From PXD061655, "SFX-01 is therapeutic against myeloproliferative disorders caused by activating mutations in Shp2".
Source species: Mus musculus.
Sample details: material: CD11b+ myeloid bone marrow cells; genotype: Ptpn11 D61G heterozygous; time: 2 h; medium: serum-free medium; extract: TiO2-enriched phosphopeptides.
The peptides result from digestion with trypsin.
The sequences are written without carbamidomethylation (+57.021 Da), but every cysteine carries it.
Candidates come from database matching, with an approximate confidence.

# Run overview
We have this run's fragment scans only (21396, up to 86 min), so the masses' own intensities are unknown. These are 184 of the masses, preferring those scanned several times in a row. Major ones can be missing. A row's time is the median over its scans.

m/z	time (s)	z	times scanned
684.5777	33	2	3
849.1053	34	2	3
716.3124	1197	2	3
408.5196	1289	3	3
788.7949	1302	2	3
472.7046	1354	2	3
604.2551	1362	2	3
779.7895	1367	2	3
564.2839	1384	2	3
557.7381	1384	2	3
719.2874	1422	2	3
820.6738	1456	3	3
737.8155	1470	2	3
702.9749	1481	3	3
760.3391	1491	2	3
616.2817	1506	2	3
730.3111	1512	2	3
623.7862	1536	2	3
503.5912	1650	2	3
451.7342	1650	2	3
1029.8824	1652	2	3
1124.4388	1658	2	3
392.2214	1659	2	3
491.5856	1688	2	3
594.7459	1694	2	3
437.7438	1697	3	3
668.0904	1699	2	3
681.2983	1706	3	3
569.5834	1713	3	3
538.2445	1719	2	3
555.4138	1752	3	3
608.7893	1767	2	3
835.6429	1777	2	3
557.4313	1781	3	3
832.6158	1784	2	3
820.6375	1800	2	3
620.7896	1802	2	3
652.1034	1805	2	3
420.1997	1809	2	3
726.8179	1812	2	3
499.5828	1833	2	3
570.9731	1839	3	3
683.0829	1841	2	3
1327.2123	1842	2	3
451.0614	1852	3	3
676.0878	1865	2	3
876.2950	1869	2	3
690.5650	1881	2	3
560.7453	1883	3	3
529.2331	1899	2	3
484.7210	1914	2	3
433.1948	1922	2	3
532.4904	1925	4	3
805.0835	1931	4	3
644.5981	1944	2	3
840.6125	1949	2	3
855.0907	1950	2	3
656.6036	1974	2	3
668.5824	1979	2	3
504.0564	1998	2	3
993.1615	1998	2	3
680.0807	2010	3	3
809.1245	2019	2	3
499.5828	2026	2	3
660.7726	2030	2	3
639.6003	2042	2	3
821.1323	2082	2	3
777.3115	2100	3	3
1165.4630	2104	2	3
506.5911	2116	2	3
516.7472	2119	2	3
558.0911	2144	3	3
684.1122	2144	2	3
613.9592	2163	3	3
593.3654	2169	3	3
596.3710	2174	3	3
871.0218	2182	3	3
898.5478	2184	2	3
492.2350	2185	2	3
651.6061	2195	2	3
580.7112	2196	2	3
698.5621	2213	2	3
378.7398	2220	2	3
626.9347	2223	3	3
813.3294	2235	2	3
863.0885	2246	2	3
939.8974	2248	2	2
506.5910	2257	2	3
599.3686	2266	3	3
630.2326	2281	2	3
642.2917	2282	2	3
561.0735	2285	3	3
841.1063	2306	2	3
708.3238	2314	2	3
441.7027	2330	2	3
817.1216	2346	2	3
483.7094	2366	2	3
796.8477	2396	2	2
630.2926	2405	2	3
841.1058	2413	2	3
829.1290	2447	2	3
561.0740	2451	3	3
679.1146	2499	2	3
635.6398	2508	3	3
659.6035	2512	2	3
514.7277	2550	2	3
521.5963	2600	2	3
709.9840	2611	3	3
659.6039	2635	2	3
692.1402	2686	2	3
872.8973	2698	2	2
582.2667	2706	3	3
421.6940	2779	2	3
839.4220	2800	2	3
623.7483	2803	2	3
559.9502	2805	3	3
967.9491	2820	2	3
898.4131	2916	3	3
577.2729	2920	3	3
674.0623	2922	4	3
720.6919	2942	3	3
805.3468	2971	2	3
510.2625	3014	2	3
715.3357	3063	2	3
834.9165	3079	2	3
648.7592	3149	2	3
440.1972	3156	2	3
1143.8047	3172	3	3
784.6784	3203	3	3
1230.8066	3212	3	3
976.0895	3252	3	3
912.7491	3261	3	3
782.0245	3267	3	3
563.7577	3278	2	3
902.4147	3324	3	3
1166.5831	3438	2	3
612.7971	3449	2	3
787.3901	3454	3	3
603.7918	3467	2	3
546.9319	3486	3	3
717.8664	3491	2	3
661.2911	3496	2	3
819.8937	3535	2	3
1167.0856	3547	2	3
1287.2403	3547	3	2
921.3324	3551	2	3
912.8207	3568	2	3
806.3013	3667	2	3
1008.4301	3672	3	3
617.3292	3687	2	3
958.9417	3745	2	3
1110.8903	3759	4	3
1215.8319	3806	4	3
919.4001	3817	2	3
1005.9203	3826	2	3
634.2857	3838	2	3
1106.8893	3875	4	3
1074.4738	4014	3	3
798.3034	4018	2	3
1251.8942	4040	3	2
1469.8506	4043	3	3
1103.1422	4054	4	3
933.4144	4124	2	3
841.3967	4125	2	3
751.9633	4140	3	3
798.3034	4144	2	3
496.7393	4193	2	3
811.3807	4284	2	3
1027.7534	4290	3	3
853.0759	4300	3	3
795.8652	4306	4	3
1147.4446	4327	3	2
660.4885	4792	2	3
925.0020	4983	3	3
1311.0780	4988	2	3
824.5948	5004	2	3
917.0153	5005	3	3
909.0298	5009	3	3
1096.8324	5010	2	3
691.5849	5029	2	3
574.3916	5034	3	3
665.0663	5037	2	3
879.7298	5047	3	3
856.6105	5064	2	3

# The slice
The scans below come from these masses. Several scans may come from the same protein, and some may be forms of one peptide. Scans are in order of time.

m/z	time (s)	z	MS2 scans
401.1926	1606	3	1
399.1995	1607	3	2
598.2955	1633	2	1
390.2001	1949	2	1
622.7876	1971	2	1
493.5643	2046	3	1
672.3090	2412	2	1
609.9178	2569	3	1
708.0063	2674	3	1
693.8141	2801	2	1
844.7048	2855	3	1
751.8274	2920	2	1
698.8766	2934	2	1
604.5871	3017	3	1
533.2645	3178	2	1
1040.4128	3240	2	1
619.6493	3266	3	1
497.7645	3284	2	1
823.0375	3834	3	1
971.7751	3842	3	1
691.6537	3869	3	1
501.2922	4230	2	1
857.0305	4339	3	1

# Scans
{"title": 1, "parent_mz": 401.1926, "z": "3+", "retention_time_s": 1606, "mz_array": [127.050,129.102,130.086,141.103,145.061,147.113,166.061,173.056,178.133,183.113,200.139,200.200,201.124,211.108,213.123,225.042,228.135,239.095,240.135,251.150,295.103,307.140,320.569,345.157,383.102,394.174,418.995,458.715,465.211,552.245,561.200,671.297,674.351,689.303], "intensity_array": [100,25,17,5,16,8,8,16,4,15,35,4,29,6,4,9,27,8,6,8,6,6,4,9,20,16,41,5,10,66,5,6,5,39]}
Ion assignments:
y1: 147.113
y2: 307.140
y3: 394.174
y4: 465.211
y5: 552.245
y6: 689.303
y6^2+: 345.157
y8^2+: 458.715
b2: 173.056
y1-18: 129.102
y1-17: 130.086
y6-18: 671.297
a2: 145.061
Proposed sequence: GDLNIHSASCK - 99%
From: Chitinase-like protein 3 (Chil3, O35744)

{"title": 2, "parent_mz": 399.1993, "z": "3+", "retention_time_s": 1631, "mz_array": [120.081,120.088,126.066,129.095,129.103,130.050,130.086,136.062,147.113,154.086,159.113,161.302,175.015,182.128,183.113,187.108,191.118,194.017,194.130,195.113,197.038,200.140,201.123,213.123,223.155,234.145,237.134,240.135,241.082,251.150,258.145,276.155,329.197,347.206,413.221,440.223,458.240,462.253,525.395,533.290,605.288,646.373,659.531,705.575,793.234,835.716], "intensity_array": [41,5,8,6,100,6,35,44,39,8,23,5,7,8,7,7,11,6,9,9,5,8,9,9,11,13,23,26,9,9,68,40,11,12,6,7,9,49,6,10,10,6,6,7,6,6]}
Ion assignments:
y1: 147.113
y2: 276.155
y4: 462.253
b2: 200.140
b3: 347.206
b5: 605.288
y1-18: 129.103
y1-17: 130.086
y2-18: 258.145
b2-18: 182.128
b2-17: 183.113
b3-18: 329.197
b4-18: 458.240
SV-28 internal: 159.113
SV internal: 187.108
immonium F: 120.081
Proposed sequence: KAFEEESVEK - 99%
From: Chitinase-like protein 3 (Chil3, O35744)

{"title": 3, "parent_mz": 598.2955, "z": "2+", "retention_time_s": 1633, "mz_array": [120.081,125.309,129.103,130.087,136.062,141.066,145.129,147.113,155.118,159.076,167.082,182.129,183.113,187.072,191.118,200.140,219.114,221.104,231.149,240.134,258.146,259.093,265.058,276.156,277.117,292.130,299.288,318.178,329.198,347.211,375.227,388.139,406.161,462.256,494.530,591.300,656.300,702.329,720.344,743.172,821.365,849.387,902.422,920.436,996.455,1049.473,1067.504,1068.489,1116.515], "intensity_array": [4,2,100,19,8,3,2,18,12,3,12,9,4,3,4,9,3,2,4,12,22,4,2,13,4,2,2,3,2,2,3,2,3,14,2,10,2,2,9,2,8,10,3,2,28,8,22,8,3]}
The same neutral mass as scan 2, in a different charge state and at about the same time. Recurring here: scan 2's b2, b3, y1, y2 and y4.
Ion assignments:
y1: 147.113
y2: 276.156
y3: 375.227
y4: 462.256
y5: 591.300
y6: 720.344
y7: 849.387
y8: 996.455
y9: 1067.504
b2: 200.140
b3: 347.211
b7: 821.365
b8: 920.436
b9: 1049.473
y1-18: 129.103
y1-17: 130.087
y2-18: 258.146
y6-18: 702.329
b2-18: 182.129
b2-17: 183.113
b3-18: 329.198
b8-18: 902.422
AF-28 internal: 191.118
AF internal: 219.114
EE internal: 259.093
FE internal: 277.117
EEE internal: 388.139
FEE internal: 406.161
immonium F: 120.081
Proposed sequence: KAFEEESVEK - 99%
From: Chitinase-like protein 3 (Chil3, O35744)

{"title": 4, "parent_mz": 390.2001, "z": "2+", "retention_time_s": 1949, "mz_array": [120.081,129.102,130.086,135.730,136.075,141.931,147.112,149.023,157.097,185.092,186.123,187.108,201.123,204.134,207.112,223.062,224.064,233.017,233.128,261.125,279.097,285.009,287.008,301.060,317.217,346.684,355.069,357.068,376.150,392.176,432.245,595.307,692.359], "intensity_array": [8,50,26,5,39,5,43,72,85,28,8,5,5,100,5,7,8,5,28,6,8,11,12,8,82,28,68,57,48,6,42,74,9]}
Ion assignments:
y1: 147.112
y2: 204.134
y3: 317.217
y4: 432.245
y5: 595.307
y6: 692.359
y6^2+: 346.684
b2: 185.092
y1-18: 129.102
y1-17: 130.086
y2-18: 186.123
y2-17: 187.108
a2: 157.097
PY-28 internal: 233.128
PY internal: 261.125
YD internal: 279.097
PYD internal: 376.150
immonium Y: 136.075
Proposed sequence: SPYDIGK - 98%
From: Chitinase-like protein 3 (Chil3, O35744) (or a close relative)

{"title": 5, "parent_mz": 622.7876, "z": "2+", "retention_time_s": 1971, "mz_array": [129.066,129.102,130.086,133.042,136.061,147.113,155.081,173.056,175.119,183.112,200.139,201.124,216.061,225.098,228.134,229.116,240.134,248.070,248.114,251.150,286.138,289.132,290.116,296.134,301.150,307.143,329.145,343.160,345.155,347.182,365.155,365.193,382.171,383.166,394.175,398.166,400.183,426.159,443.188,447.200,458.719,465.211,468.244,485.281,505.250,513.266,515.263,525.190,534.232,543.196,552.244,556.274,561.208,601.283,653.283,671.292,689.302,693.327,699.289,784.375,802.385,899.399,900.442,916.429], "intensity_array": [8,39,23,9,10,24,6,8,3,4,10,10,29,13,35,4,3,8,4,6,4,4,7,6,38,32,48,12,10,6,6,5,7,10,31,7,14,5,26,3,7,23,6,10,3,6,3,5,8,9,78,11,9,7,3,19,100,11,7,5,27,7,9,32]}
Relative to scan 1, this peptide measures about 43.00 Da heavier. Recurring here: that scan's y1, y2, y3, y4, y5, y6, y6^2+ and y8^2+. Moved by the same mass: scan 1's b2 to 216.061.
Ion assignments:
y1: 147.113
y2: 307.143
y3: 394.175
y4: 465.211
y5: 552.244
y6: 689.302
y6^2+: 345.155
y7: 802.385
y8: 916.429
y8^2+: 458.719
y9^2+: 515.263
b2: 216.061
b3: 329.145
b4: 443.188
b5: 556.274
b6: 693.327
y1-18: 129.102
y1-17: 130.086
y2-18: 289.132
y2-17: 290.116
y4-18: 447.200
y5-18: 534.232
y6-18: 671.292
y7-18: 784.375
y8-17: 899.399
b4-17: 426.159
b7-17^2+: 382.171
a3: 301.150
LN-28 internal: 200.139
DL-28 internal: 201.124
HS internal: 225.098
LN internal: 228.134
DL internal: 229.116
SC internal: 248.070
IH internal: 251.150
HSA internal: 296.134
DLN internal: 343.160
NIH internal: 365.193
HSAS internal: 383.166
immonium C(cam): 133.042
Proposed sequence: [Carbamyl]-GDLNIHSASCK - 90%
From: Chitinase-like protein 3 (Chil3, O35744)

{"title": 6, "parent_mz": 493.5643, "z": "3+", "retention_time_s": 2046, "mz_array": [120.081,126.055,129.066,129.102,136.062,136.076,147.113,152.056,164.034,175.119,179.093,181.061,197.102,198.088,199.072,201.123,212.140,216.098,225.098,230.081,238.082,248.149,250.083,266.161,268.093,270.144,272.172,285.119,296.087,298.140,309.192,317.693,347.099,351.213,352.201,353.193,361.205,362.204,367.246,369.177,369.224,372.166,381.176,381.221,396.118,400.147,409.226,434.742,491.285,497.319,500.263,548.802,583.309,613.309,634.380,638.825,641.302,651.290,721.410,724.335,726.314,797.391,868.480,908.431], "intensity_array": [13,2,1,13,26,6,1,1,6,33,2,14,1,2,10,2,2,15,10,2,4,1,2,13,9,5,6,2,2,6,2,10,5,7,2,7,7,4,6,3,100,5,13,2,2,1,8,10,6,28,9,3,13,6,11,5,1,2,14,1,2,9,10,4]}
Ion assignments:
y1: 175.119
y2: 272.172
y3: 369.224
y4: 497.319
y5: 634.380
y5^2+: 317.693
y6: 721.410
y6^2+: 361.205
y7: 868.480
y7^2+: 434.742
y8^2+: 491.285
y9^2+: 548.802
b2: 216.098
y3-18: 351.213
y3-17: 352.201
y10-98^2+: 583.309
b2-18: 198.088
b2-17: 199.072
b3-98: 285.119
b4-98: 400.147
SH-28 internal: 197.102
SH internal: 225.098
HK internal: 266.161
SHK internal: 353.193
FSH internal: 372.166
S[Phospho]DI internal: 396.118
FSHK internal: 500.263
immonium F: 120.081
Proposed sequence: SQS[Phospho]DIFSHKPPR - 99%
From: Dual specificity testis-specific protein kinase 2 (Tesk2, Q8VCT9)

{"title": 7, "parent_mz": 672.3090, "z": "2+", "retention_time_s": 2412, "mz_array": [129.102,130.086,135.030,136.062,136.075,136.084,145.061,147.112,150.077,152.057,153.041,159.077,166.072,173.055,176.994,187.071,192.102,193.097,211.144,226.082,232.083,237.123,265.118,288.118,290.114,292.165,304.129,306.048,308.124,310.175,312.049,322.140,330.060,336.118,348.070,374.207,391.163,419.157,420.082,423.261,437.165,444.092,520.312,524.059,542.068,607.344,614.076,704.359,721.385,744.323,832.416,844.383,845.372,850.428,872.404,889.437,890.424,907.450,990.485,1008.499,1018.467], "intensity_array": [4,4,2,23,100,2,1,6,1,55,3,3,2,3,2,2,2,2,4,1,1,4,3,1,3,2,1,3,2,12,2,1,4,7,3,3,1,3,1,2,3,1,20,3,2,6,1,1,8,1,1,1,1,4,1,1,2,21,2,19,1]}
Ion assignments:
y1: 147.112
y2: 310.175
y3: 423.261
y4: 520.312
y5: 607.344
y6: 721.385
y7: 850.428
y8: 907.450
y9: 1008.499
b2: 173.055
b3: 336.118
b4: 437.165
y1-18: 129.102
y1-17: 130.086
y2-18: 292.165
y6-17: 704.359
y7-18: 832.416
y8-18: 889.437
y8-17: 890.424
y9-18: 990.485
b4-18: 419.157
a2: 145.061
a3: 308.124
TG internal: 159.077
GE internal: 187.071
PL internal: 211.144
YT-28 internal: 237.123
YT internal: 265.118
TGE internal: 288.118
GYT-18 internal: 304.129
GYT internal: 322.140
PLY internal: 374.207
immonium Y: 136.075
Proposed sequence: DGYTGENSPLYK - 99%
From: Chitinase-like protein 3 (Chil3, O35744)

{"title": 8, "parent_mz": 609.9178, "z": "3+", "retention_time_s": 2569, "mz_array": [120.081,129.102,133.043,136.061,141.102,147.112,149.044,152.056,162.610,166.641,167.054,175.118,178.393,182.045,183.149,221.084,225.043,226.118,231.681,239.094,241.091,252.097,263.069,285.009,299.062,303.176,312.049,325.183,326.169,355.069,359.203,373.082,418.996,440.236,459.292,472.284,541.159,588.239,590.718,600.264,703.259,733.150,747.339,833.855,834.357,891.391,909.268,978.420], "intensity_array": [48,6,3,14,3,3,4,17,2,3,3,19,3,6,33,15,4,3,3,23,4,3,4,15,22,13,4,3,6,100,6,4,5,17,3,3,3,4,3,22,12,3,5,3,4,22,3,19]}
Ion assignments:
y1: 175.118
y2: 303.176
y3: 440.236
y4: 600.264
y5: 747.339
y6: 834.357
y7: 891.391
y8: 978.420
b3: 326.169
b5: 588.239
b6: 703.259
a2: 183.149
DM[Oxidation] internal: 263.069
immonium F: 120.081
immonium C(cam): 133.043
Proposed sequence: PLDM[Oxidation]DDFSGSFCHQR - 99%
From: Chitinase-like protein 3 (Chil3, O35744)

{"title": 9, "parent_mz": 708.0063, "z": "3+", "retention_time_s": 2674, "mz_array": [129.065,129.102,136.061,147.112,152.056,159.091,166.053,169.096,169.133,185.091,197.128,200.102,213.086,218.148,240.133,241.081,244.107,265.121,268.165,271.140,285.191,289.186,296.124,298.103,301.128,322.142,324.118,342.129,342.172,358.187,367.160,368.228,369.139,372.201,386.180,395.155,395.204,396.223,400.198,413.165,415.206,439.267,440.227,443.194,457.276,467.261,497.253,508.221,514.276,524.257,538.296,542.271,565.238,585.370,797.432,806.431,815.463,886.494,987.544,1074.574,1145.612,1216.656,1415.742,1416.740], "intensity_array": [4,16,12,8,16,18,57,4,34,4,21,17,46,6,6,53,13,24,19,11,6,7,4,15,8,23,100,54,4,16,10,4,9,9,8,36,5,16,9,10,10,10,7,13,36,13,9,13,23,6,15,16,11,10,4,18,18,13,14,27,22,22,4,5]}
Ion assignments:
y1: 147.112
y2: 218.148
y3: 289.186
y5: 457.276
y6: 585.370
y8: 815.463
y9: 886.494
y10: 987.544
y11: 1074.574
y12: 1145.612
y13: 1216.656
y15: 1415.742
y17^2+: 806.431
y1-18: 129.102
y17-18^2+: 797.432
b2-98: 241.081
b3-98: 342.129
b4-98: 413.165
PAA internal: 240.133
APV internal: 268.165
AQA internal: 271.140
KPAA internal: 368.228
PVAQ internal: 396.223
PVAQA internal: 467.261
PVAQAA internal: 538.296
y15 M+1: 1416.740
Proposed sequence: [Acetyl]-S[Phospho]ETAPVAQAASTATEKPAAAK - 80% / [Acetyl]-SET[Phospho]APVAQAASTATEKPAAAK - 20%
The site of the modification is ambiguous.
From: Histone H1.1 (H1-1, P43275)

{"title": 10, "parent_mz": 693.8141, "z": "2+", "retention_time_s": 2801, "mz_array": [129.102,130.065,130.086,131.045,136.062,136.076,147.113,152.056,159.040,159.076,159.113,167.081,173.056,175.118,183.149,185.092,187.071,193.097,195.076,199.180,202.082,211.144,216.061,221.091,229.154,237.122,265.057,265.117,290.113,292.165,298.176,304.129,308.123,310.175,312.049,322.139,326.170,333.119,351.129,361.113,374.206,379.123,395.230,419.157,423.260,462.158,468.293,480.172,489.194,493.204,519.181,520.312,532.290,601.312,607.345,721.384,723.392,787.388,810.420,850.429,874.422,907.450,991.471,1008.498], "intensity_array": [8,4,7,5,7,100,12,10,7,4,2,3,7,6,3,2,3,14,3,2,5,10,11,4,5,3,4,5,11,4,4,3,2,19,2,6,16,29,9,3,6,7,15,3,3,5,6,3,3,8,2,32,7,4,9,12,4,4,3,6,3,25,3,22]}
Against scan 7, the neutral mass is about 43.01 Da heavier. Shared peaks include scan 7's y2, y3, y4, y5, y6, y7, y8 and y9. Moved by the same mass: that scan's b2 to 216.061, b3 to 379.123, b4 to 480.172.
Ion assignments:
y1: 147.113
y2: 310.175
y3: 423.260
y4: 520.312
y5: 607.345
y6: 721.384
y7: 850.429
y8: 907.450
y9: 1008.498
b1: 159.040
b2: 216.061
b3: 379.123
b4: 480.172
y1-18: 129.102
y1-17: 130.086
y2-18: 292.165
y9-17: 991.471
b3-18: 361.113
b4-18: 462.158
b5-18: 519.181
a1: 131.045
a3: 351.129
TG internal: 159.076
SP-18 internal: 167.081
PL-28 internal: 183.149
SP internal: 185.092
GE internal: 187.071
GY-28 internal: 193.097
NS internal: 202.082
PL internal: 211.144
GY internal: 221.091
YT-28 internal: 237.122
YT internal: 265.117
SPL internal: 298.176
GYT-18 internal: 304.129
GYT internal: 322.139
PLY internal: 374.206
immonium Y: 136.076
Proposed sequence: [Carbamyl]-DGYTGENSPLYK - 85% / something else - 15%
From: Chitinase-like protein 3 (Chil3, O35744)

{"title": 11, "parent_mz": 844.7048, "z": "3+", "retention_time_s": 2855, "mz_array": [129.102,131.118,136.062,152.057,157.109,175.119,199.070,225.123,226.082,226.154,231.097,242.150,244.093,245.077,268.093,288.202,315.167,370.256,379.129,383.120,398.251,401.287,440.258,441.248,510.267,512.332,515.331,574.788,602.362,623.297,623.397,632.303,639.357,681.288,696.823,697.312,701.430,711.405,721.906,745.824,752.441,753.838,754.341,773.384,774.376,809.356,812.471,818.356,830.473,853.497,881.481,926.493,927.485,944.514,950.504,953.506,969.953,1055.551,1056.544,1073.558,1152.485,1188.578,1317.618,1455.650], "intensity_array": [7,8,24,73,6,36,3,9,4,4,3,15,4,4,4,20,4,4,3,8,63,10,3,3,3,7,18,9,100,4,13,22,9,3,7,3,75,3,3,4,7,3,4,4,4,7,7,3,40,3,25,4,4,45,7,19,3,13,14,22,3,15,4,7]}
Ion assignments:
y1: 175.119
y2: 288.202
y3: 401.287
y4: 515.331
y5: 602.362
y6: 701.430
y7: 830.473
y8: 944.514
y9: 1073.558
y10: 1188.578
y11: 1317.618
b2: 242.150
b3: 398.251
b5: 623.397
b6: 752.441
b7: 881.481
b7^2+: 441.248
y1-18: 157.109
y8-17: 927.485
y9-18: 1055.551
b2-17: 225.123
b8-98: 950.504
b11-98^2+: 681.288
a3: 370.256
EN-18 internal: 226.082
PK internal: 226.154
EN internal: 244.093
ED internal: 245.077
SNI internal: 315.167
Proposed sequence: LQRPKEES[Phospho]S[Phospho]EDENEVSNILR - 99%
From: OTU domain-containing protein 4 (Otud4, B2RRE7)

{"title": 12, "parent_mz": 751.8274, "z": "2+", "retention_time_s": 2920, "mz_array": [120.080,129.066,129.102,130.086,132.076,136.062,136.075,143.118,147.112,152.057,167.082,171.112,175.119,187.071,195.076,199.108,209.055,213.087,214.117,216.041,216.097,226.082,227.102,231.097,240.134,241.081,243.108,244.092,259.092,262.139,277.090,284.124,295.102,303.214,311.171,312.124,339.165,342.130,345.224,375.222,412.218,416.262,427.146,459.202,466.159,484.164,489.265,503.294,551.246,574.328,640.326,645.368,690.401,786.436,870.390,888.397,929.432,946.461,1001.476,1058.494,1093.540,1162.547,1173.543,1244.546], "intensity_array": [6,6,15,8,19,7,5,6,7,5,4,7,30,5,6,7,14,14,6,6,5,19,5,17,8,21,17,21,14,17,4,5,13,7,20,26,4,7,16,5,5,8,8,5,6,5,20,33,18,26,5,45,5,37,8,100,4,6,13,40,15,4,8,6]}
Ion assignments:
y1: 175.119
y3: 345.224
y4: 416.262
y5: 503.294
y6: 574.328
y7: 645.368
y8: 888.397
y9: 1001.476
y10: 1058.494
y11: 1173.543
b2: 259.092
y8-18: 870.390
b2-18: 241.081
b4-18: 427.146
b5-18: 484.164
a2: 231.097
AG internal: 129.066
GI-28 internal: 143.118
GI internal: 171.112
AD internal: 187.071
SAG internal: 216.097
ADG internal: 244.092
immonium Y: 136.075
immonium Y(ph): 216.041
Proposed sequence: EEADGIY[Phospho]AASAGLR - 99%
From: Tyrosine-protein kinase Fes/Fps (Fes, P16879)

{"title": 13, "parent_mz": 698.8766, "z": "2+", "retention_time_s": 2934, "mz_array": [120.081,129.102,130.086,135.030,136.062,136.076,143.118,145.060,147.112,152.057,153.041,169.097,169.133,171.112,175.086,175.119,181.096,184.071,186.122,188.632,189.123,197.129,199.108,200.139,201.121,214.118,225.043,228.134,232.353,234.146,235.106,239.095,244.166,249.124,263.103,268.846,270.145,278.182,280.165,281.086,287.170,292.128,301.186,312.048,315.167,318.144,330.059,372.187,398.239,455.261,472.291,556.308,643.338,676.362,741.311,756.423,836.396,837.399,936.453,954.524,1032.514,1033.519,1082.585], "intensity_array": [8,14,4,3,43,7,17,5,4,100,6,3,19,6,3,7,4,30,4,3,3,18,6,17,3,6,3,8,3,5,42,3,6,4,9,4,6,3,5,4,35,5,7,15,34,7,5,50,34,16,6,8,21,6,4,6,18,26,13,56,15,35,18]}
Ion assignments:
y1: 147.112
y3: 301.186
y4: 398.239
y5: 455.261
y6: 556.308
y7: 643.338
y8: 756.423
y10: 954.524
y12: 1082.585
b1: 145.060
b3: 315.167
b4: 372.187
y1-18: 129.102
y1-17: 130.086
y2-18: 186.122
b2-18: 184.071
a3: 287.170
GIG internal: 228.134
APT internal: 270.145
Proposed sequence: [Carbamyl]-TGIGAPTISTGPPGK - 90%
From: Chitinase-like protein 3 (Chil3, O35744)

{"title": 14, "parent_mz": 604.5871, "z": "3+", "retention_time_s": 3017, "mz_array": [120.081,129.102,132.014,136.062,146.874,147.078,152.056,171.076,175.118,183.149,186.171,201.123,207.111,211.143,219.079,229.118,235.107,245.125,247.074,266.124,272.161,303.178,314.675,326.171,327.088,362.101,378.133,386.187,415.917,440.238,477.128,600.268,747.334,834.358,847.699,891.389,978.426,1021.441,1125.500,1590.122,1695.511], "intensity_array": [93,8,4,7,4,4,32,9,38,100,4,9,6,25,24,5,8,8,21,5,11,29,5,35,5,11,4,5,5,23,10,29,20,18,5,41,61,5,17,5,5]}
Compared with scan 8, this peptide measures about 15.99 Da lighter. Shared peaks include scan 8's y1, y2, y3, y4, y5, y6, y7 and y8.
Ion assignments:
y1: 175.118
y2: 303.178
y3: 440.238
y4: 600.268
y5: 747.334
y6: 834.358
y7: 891.389
y8: 978.426
y9: 1125.500
b2: 211.143
b3: 326.171
a2: 183.149
LD-28 internal: 201.123
FS-28 internal: 207.111
DM-28 internal: 219.079
LD internal: 229.118
FS internal: 235.107
DM internal: 247.074
HQ internal: 266.124
DMD internal: 362.101
DMDD internal: 477.128
immonium F: 120.081
Proposed sequence: PLDMDDFSGSFCHQR - 99%
From: Chitinase-like protein 3 (Chil3, O35744)

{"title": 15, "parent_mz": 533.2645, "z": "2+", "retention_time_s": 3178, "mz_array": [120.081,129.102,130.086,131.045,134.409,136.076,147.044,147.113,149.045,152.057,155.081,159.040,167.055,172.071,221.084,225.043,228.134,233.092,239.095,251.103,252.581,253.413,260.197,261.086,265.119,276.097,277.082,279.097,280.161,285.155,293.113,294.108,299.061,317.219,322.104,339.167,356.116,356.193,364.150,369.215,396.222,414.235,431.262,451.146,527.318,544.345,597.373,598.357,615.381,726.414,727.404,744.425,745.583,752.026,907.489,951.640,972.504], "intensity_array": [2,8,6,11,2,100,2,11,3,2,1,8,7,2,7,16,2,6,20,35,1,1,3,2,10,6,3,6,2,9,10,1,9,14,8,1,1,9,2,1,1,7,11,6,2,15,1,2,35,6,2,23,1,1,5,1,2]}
Ion assignments:
y1: 147.113
y2: 260.197
y3: 317.219
y4: 431.262
y5: 544.345
y6: 615.381
y7: 744.425
y8: 907.489
b1: 159.040
b2: 322.104
b3: 451.146
y1-18: 129.102
y1-17: 130.086
y4-17: 414.235
y5-17: 527.318
y6-17: 598.357
y7-18: 726.414
y7-17: 727.404
a1: 131.045
a2: 294.108
NG internal: 172.071
LN internal: 228.134
YE-28 internal: 265.119
LNG internal: 285.155
YE internal: 293.113
ALNG internal: 356.193
YEA internal: 364.150
immonium Y: 136.076
Proposed sequence: [Carbamyl]-DYEALNGLK - 90%
From: Chitinase-like protein 3 (Chil3, O35744) (or a close relative)

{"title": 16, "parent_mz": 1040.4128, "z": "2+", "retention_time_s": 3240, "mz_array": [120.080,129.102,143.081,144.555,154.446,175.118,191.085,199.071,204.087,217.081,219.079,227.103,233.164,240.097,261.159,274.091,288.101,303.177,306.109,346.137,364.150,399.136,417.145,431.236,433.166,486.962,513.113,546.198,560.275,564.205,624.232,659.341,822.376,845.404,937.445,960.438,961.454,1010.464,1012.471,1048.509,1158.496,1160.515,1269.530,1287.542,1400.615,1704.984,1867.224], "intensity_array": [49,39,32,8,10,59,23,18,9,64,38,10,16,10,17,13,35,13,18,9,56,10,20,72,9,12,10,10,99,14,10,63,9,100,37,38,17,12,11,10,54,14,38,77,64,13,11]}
Ion assignments:
y1: 175.118
y2: 303.177
y3: 431.236
y4: 560.275
y5: 659.341
y7: 845.404
y8: 960.438
b2: 219.079
b3: 306.109
y10-98: 1158.496
y11-98: 1287.542
y12-98: 1400.615
b3-18: 288.101
b4-18: 417.145
b5-18: 564.205
a2: 191.085
SE-18 internal: 199.071
SE internal: 217.081
FL-28 internal: 233.164
FL internal: 261.159
SEF-18 internal: 346.137
SEF internal: 364.150
immonium F: 120.080
Proposed sequence: SMSEFLES[Phospho]EDGEVEQQR - 99%
From: Polycomb protein Suz12 (Suz12, Q80U70)

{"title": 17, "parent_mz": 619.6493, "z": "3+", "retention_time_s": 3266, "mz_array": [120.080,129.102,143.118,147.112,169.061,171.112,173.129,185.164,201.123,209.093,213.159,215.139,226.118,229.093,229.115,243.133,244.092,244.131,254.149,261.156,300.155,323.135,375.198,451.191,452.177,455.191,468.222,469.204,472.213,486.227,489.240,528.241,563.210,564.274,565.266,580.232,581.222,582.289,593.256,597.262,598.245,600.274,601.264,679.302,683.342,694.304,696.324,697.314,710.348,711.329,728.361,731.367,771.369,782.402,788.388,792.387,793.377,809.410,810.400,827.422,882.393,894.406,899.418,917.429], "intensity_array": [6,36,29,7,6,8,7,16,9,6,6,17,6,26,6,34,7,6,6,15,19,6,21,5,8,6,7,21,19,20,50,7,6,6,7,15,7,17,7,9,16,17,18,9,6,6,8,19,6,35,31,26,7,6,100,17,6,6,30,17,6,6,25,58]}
Ion assignments:
y1: 147.112
y2: 261.156
y3: 375.198
y4: 489.240
y6: 731.367
y7: 788.388
y8: 917.429
b2: 201.123
b5: 486.227
b7: 728.361
b8: 827.422
y1-18: 129.102
y2-17: 244.131
y4-17: 472.213
y5-18: 600.274
y8-18: 899.418
b5-18: 468.222
b5-17: 469.204
b6-17: 582.289
b7-18: 710.348
b7-17: 711.329
b8-18: 809.410
b8-17: 810.400
a2: 173.129
GI-28 internal: 143.118
GI internal: 171.112
VI-28 internal: 185.164
VI internal: 213.159
IE-28 internal: 215.139
NN internal: 229.093
EV internal: 229.115
IE internal: 243.133
EN internal: 244.092
GIE internal: 300.155
Proposed sequence: LSNNGIEVIEGLENNNK - 99%
From: Protein phosphatase 1 regulatory subunit 7 (Ppp1r7, Q3UM45)

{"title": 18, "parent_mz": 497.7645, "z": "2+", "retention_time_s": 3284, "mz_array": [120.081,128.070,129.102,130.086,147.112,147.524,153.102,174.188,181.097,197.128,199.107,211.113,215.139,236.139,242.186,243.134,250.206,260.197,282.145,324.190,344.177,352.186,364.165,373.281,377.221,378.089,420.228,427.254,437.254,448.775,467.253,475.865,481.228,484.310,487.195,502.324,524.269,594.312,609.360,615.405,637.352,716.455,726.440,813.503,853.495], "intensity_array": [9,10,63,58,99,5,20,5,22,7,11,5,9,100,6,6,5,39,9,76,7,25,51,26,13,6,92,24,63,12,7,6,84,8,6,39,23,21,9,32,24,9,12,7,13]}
Ion assignments:
y1: 147.112
y2: 260.197
y3: 373.281
y4: 502.324
y5: 615.405
y6: 716.455
y7: 813.503
y1-18: 129.102
y1-17: 130.086
y2-18: 242.186
y4-18: 484.310
b2-98: 181.097
b3-98: 282.145
b5-98: 524.269
b6-98: 637.352
precursor-98^2+: 448.775
Proposed sequence: T[Phospho]PTLEILK - 99%
From: Tyrosine-protein kinase Fes/Fps (Fes, P16879)

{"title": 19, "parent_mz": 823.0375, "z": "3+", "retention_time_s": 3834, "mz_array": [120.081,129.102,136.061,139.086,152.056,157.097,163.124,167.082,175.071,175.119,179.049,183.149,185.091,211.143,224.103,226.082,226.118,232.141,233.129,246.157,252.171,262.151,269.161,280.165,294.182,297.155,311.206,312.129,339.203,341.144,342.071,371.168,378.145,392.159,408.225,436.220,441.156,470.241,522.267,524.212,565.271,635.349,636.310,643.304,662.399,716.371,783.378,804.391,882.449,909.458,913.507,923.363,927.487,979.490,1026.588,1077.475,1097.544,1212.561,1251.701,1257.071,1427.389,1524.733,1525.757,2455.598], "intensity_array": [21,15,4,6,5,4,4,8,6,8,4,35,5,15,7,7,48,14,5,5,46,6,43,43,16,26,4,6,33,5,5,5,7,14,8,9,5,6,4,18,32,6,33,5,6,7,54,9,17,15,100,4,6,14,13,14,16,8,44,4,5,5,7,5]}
Ion assignments:
y1: 175.119
y2: 232.141
y5: 565.271
y6: 636.310
y7: 783.378
y8: 882.449
y11: 1097.544
y12: 1212.561
y15: 1524.733
b2: 175.071
b3: 342.071
y16-98^2+: 804.391
y18-98^2+: 909.458
b4-98: 341.144
S[Phospho]PI internal: 378.145
PLT[Phospho] internal: 392.159
immonium F: 120.081
Proposed sequence: SSS[Phospho]PIPLT[Phospho]PSKDGSAVFAGFEGR - 80% / SSS[Phospho]PIPLTPS[Phospho]KDGSAVFAGFEGR - 15%
The site of the modification is ambiguous.
From: MSL complex subunit 3 (Msl3, Q9WVG9)

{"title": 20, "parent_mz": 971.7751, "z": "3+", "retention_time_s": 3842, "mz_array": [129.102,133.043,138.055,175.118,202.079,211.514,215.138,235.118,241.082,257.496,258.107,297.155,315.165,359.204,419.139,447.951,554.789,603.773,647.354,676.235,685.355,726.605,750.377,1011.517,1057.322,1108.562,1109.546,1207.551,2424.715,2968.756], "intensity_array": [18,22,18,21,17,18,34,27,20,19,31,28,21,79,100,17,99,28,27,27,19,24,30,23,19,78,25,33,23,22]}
Ion assignments: none made
Proposed sequence: no peptide assigned

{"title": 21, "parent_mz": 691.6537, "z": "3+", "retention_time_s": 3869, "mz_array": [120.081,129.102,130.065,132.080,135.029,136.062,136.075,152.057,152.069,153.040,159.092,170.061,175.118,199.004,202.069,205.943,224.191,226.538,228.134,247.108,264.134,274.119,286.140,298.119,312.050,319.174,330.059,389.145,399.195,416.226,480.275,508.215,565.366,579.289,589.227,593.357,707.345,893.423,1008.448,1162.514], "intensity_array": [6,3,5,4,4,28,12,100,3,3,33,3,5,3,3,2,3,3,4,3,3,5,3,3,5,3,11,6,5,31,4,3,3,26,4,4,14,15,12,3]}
Ion assignments:
y1: 175.118
y3: 319.174
y4: 416.226
y5: 579.289
y6: 707.345
y7: 893.423
y8: 1008.448
y4-17: 399.195
b2-18: 274.119
b3-17: 389.145
b10-18: 1162.514
a2: 264.134
LN internal: 228.134
DGL internal: 286.140
immonium F: 120.081
immonium Y: 136.075
immonium W: 159.092
Proposed sequence: QYNFDGLNLDWQYPGSR - 90%
From: Chitinase-like protein 3 (Chil3, O35744) (or a close relative)

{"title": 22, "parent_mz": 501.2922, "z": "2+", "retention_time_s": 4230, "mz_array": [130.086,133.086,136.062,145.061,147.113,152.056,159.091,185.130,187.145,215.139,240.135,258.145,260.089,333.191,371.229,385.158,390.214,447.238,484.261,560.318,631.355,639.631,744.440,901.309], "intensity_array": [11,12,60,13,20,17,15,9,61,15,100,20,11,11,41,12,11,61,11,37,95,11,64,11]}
Ion assignments:
y1: 147.113
y2: 333.191
y3: 390.214
y4: 447.238
y5: 560.318
y6: 631.355
y7: 744.440
b1: 145.061
b2: 258.145
b3: 371.229
y1-17: 130.086
b2-18: 240.135
LA internal: 185.130
immonium W: 159.091
Proposed sequence: [Carbamyl]-TLLAIGGWK - 90%
From: Chitinase-like protein 3 (Chil3, O35744) (or a close relative)

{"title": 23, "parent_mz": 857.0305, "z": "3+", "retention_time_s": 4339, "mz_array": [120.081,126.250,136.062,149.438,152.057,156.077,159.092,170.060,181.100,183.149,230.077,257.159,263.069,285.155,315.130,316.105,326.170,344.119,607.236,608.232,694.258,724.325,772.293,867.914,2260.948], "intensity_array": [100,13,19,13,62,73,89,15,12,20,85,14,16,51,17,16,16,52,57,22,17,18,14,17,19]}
Ion assignments:
y1: 156.077
y2: 316.105
y5: 607.236
y6: 694.258
y13^2+: 772.293
b2: 230.077
b3: 344.119
b8-17: 724.325
DM[Oxidation] internal: 263.069
NLG internal: 285.155
PLD internal: 326.170
immonium F: 120.081
immonium W: 159.092
Proposed sequence: DNNLGGAVVWPLDM[Oxidation]DDFSGSFCH - 90%
From: Chitinase-like protein 3 (Chil3, O35744) (or a close relative)

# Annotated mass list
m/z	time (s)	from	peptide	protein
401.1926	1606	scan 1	GDLNIHSASCK	Chil3
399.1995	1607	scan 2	KAFEEESVEK	Chil3
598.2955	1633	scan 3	KAFEEESVEK	Chil3
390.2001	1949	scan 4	SPYDIGK	Chil3 (or a close relative)
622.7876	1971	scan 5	[Carbamyl]-GDLNIHSASCK	Chil3
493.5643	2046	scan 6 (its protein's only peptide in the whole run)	SQS[Phospho]DIFSHKPPR	Tesk2 (rests on one peptide)
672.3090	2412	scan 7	DGYTGENSPLYK	Chil3
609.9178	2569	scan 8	PLDM[Oxidation]DDFSGSFCHQR	Chil3
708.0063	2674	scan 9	[Acetyl]-S[Phospho]ETAPVAQAASTATEKPAAAK (site uncertain)	H1-1
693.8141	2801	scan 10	[Carbamyl]-DGYTGENSPLYK	Chil3
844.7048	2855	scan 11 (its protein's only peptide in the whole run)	LQRPKEES[Phospho]S[Phospho]EDENEVSNILR	Otud4 (rests on one peptide)
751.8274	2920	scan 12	EEADGIY[Phospho]AASAGLR	Fes
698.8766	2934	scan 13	[Carbamyl]-TGIGAPTISTGPPGK	Chil3
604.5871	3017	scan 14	PLDMDDFSGSFCHQR	Chil3
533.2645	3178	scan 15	[Carbamyl]-DYEALNGLK	Chil3 (or a close relative)
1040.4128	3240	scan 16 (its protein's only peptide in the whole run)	SMSEFLES[Phospho]EDGEVEQQR	Suz12 (rests on one peptide)
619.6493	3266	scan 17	LSNNGIEVIEGLENNNK	Ppp1r7
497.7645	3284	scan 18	T[Phospho]PTLEILK	Fes
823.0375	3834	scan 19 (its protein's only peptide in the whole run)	SSS[Phospho]PIPLT[Phospho]PSKDGSAVFAGFEGR (site uncertain)	Msl3 (rests on one peptide)
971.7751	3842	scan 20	not assigned	-
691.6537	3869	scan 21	QYNFDGLNLDWQYPGSR	Chil3 (or a close relative)
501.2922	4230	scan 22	[Carbamyl]-TLLAIGGWK	Chil3 (or a close relative)
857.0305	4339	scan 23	DNNLGGAVVWPLDM[Oxidation]DDFSGSFCH	Chil3 (or a close relative)

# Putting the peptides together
- Scans 1, 2, 3, 4, 5, 7, 8, 10, 13, 14, 15, 21, 22 and 23: 10 peptides of Chitinase-like protein 3 (Chil3, O35744). These scans cover residues 76-84, 92-100, 129-145, 164-173, 219-237, 279-293, 351-375 and 385-395 of its 398 residues. 5 of the peptides could also come from a close relative.
- Scans 12 and 18: 2 peptides of Tyrosine-protein kinase Fes/Fps (Fes, P16879). These scans cover residues 421-428 and 707-720 of its 822 residues.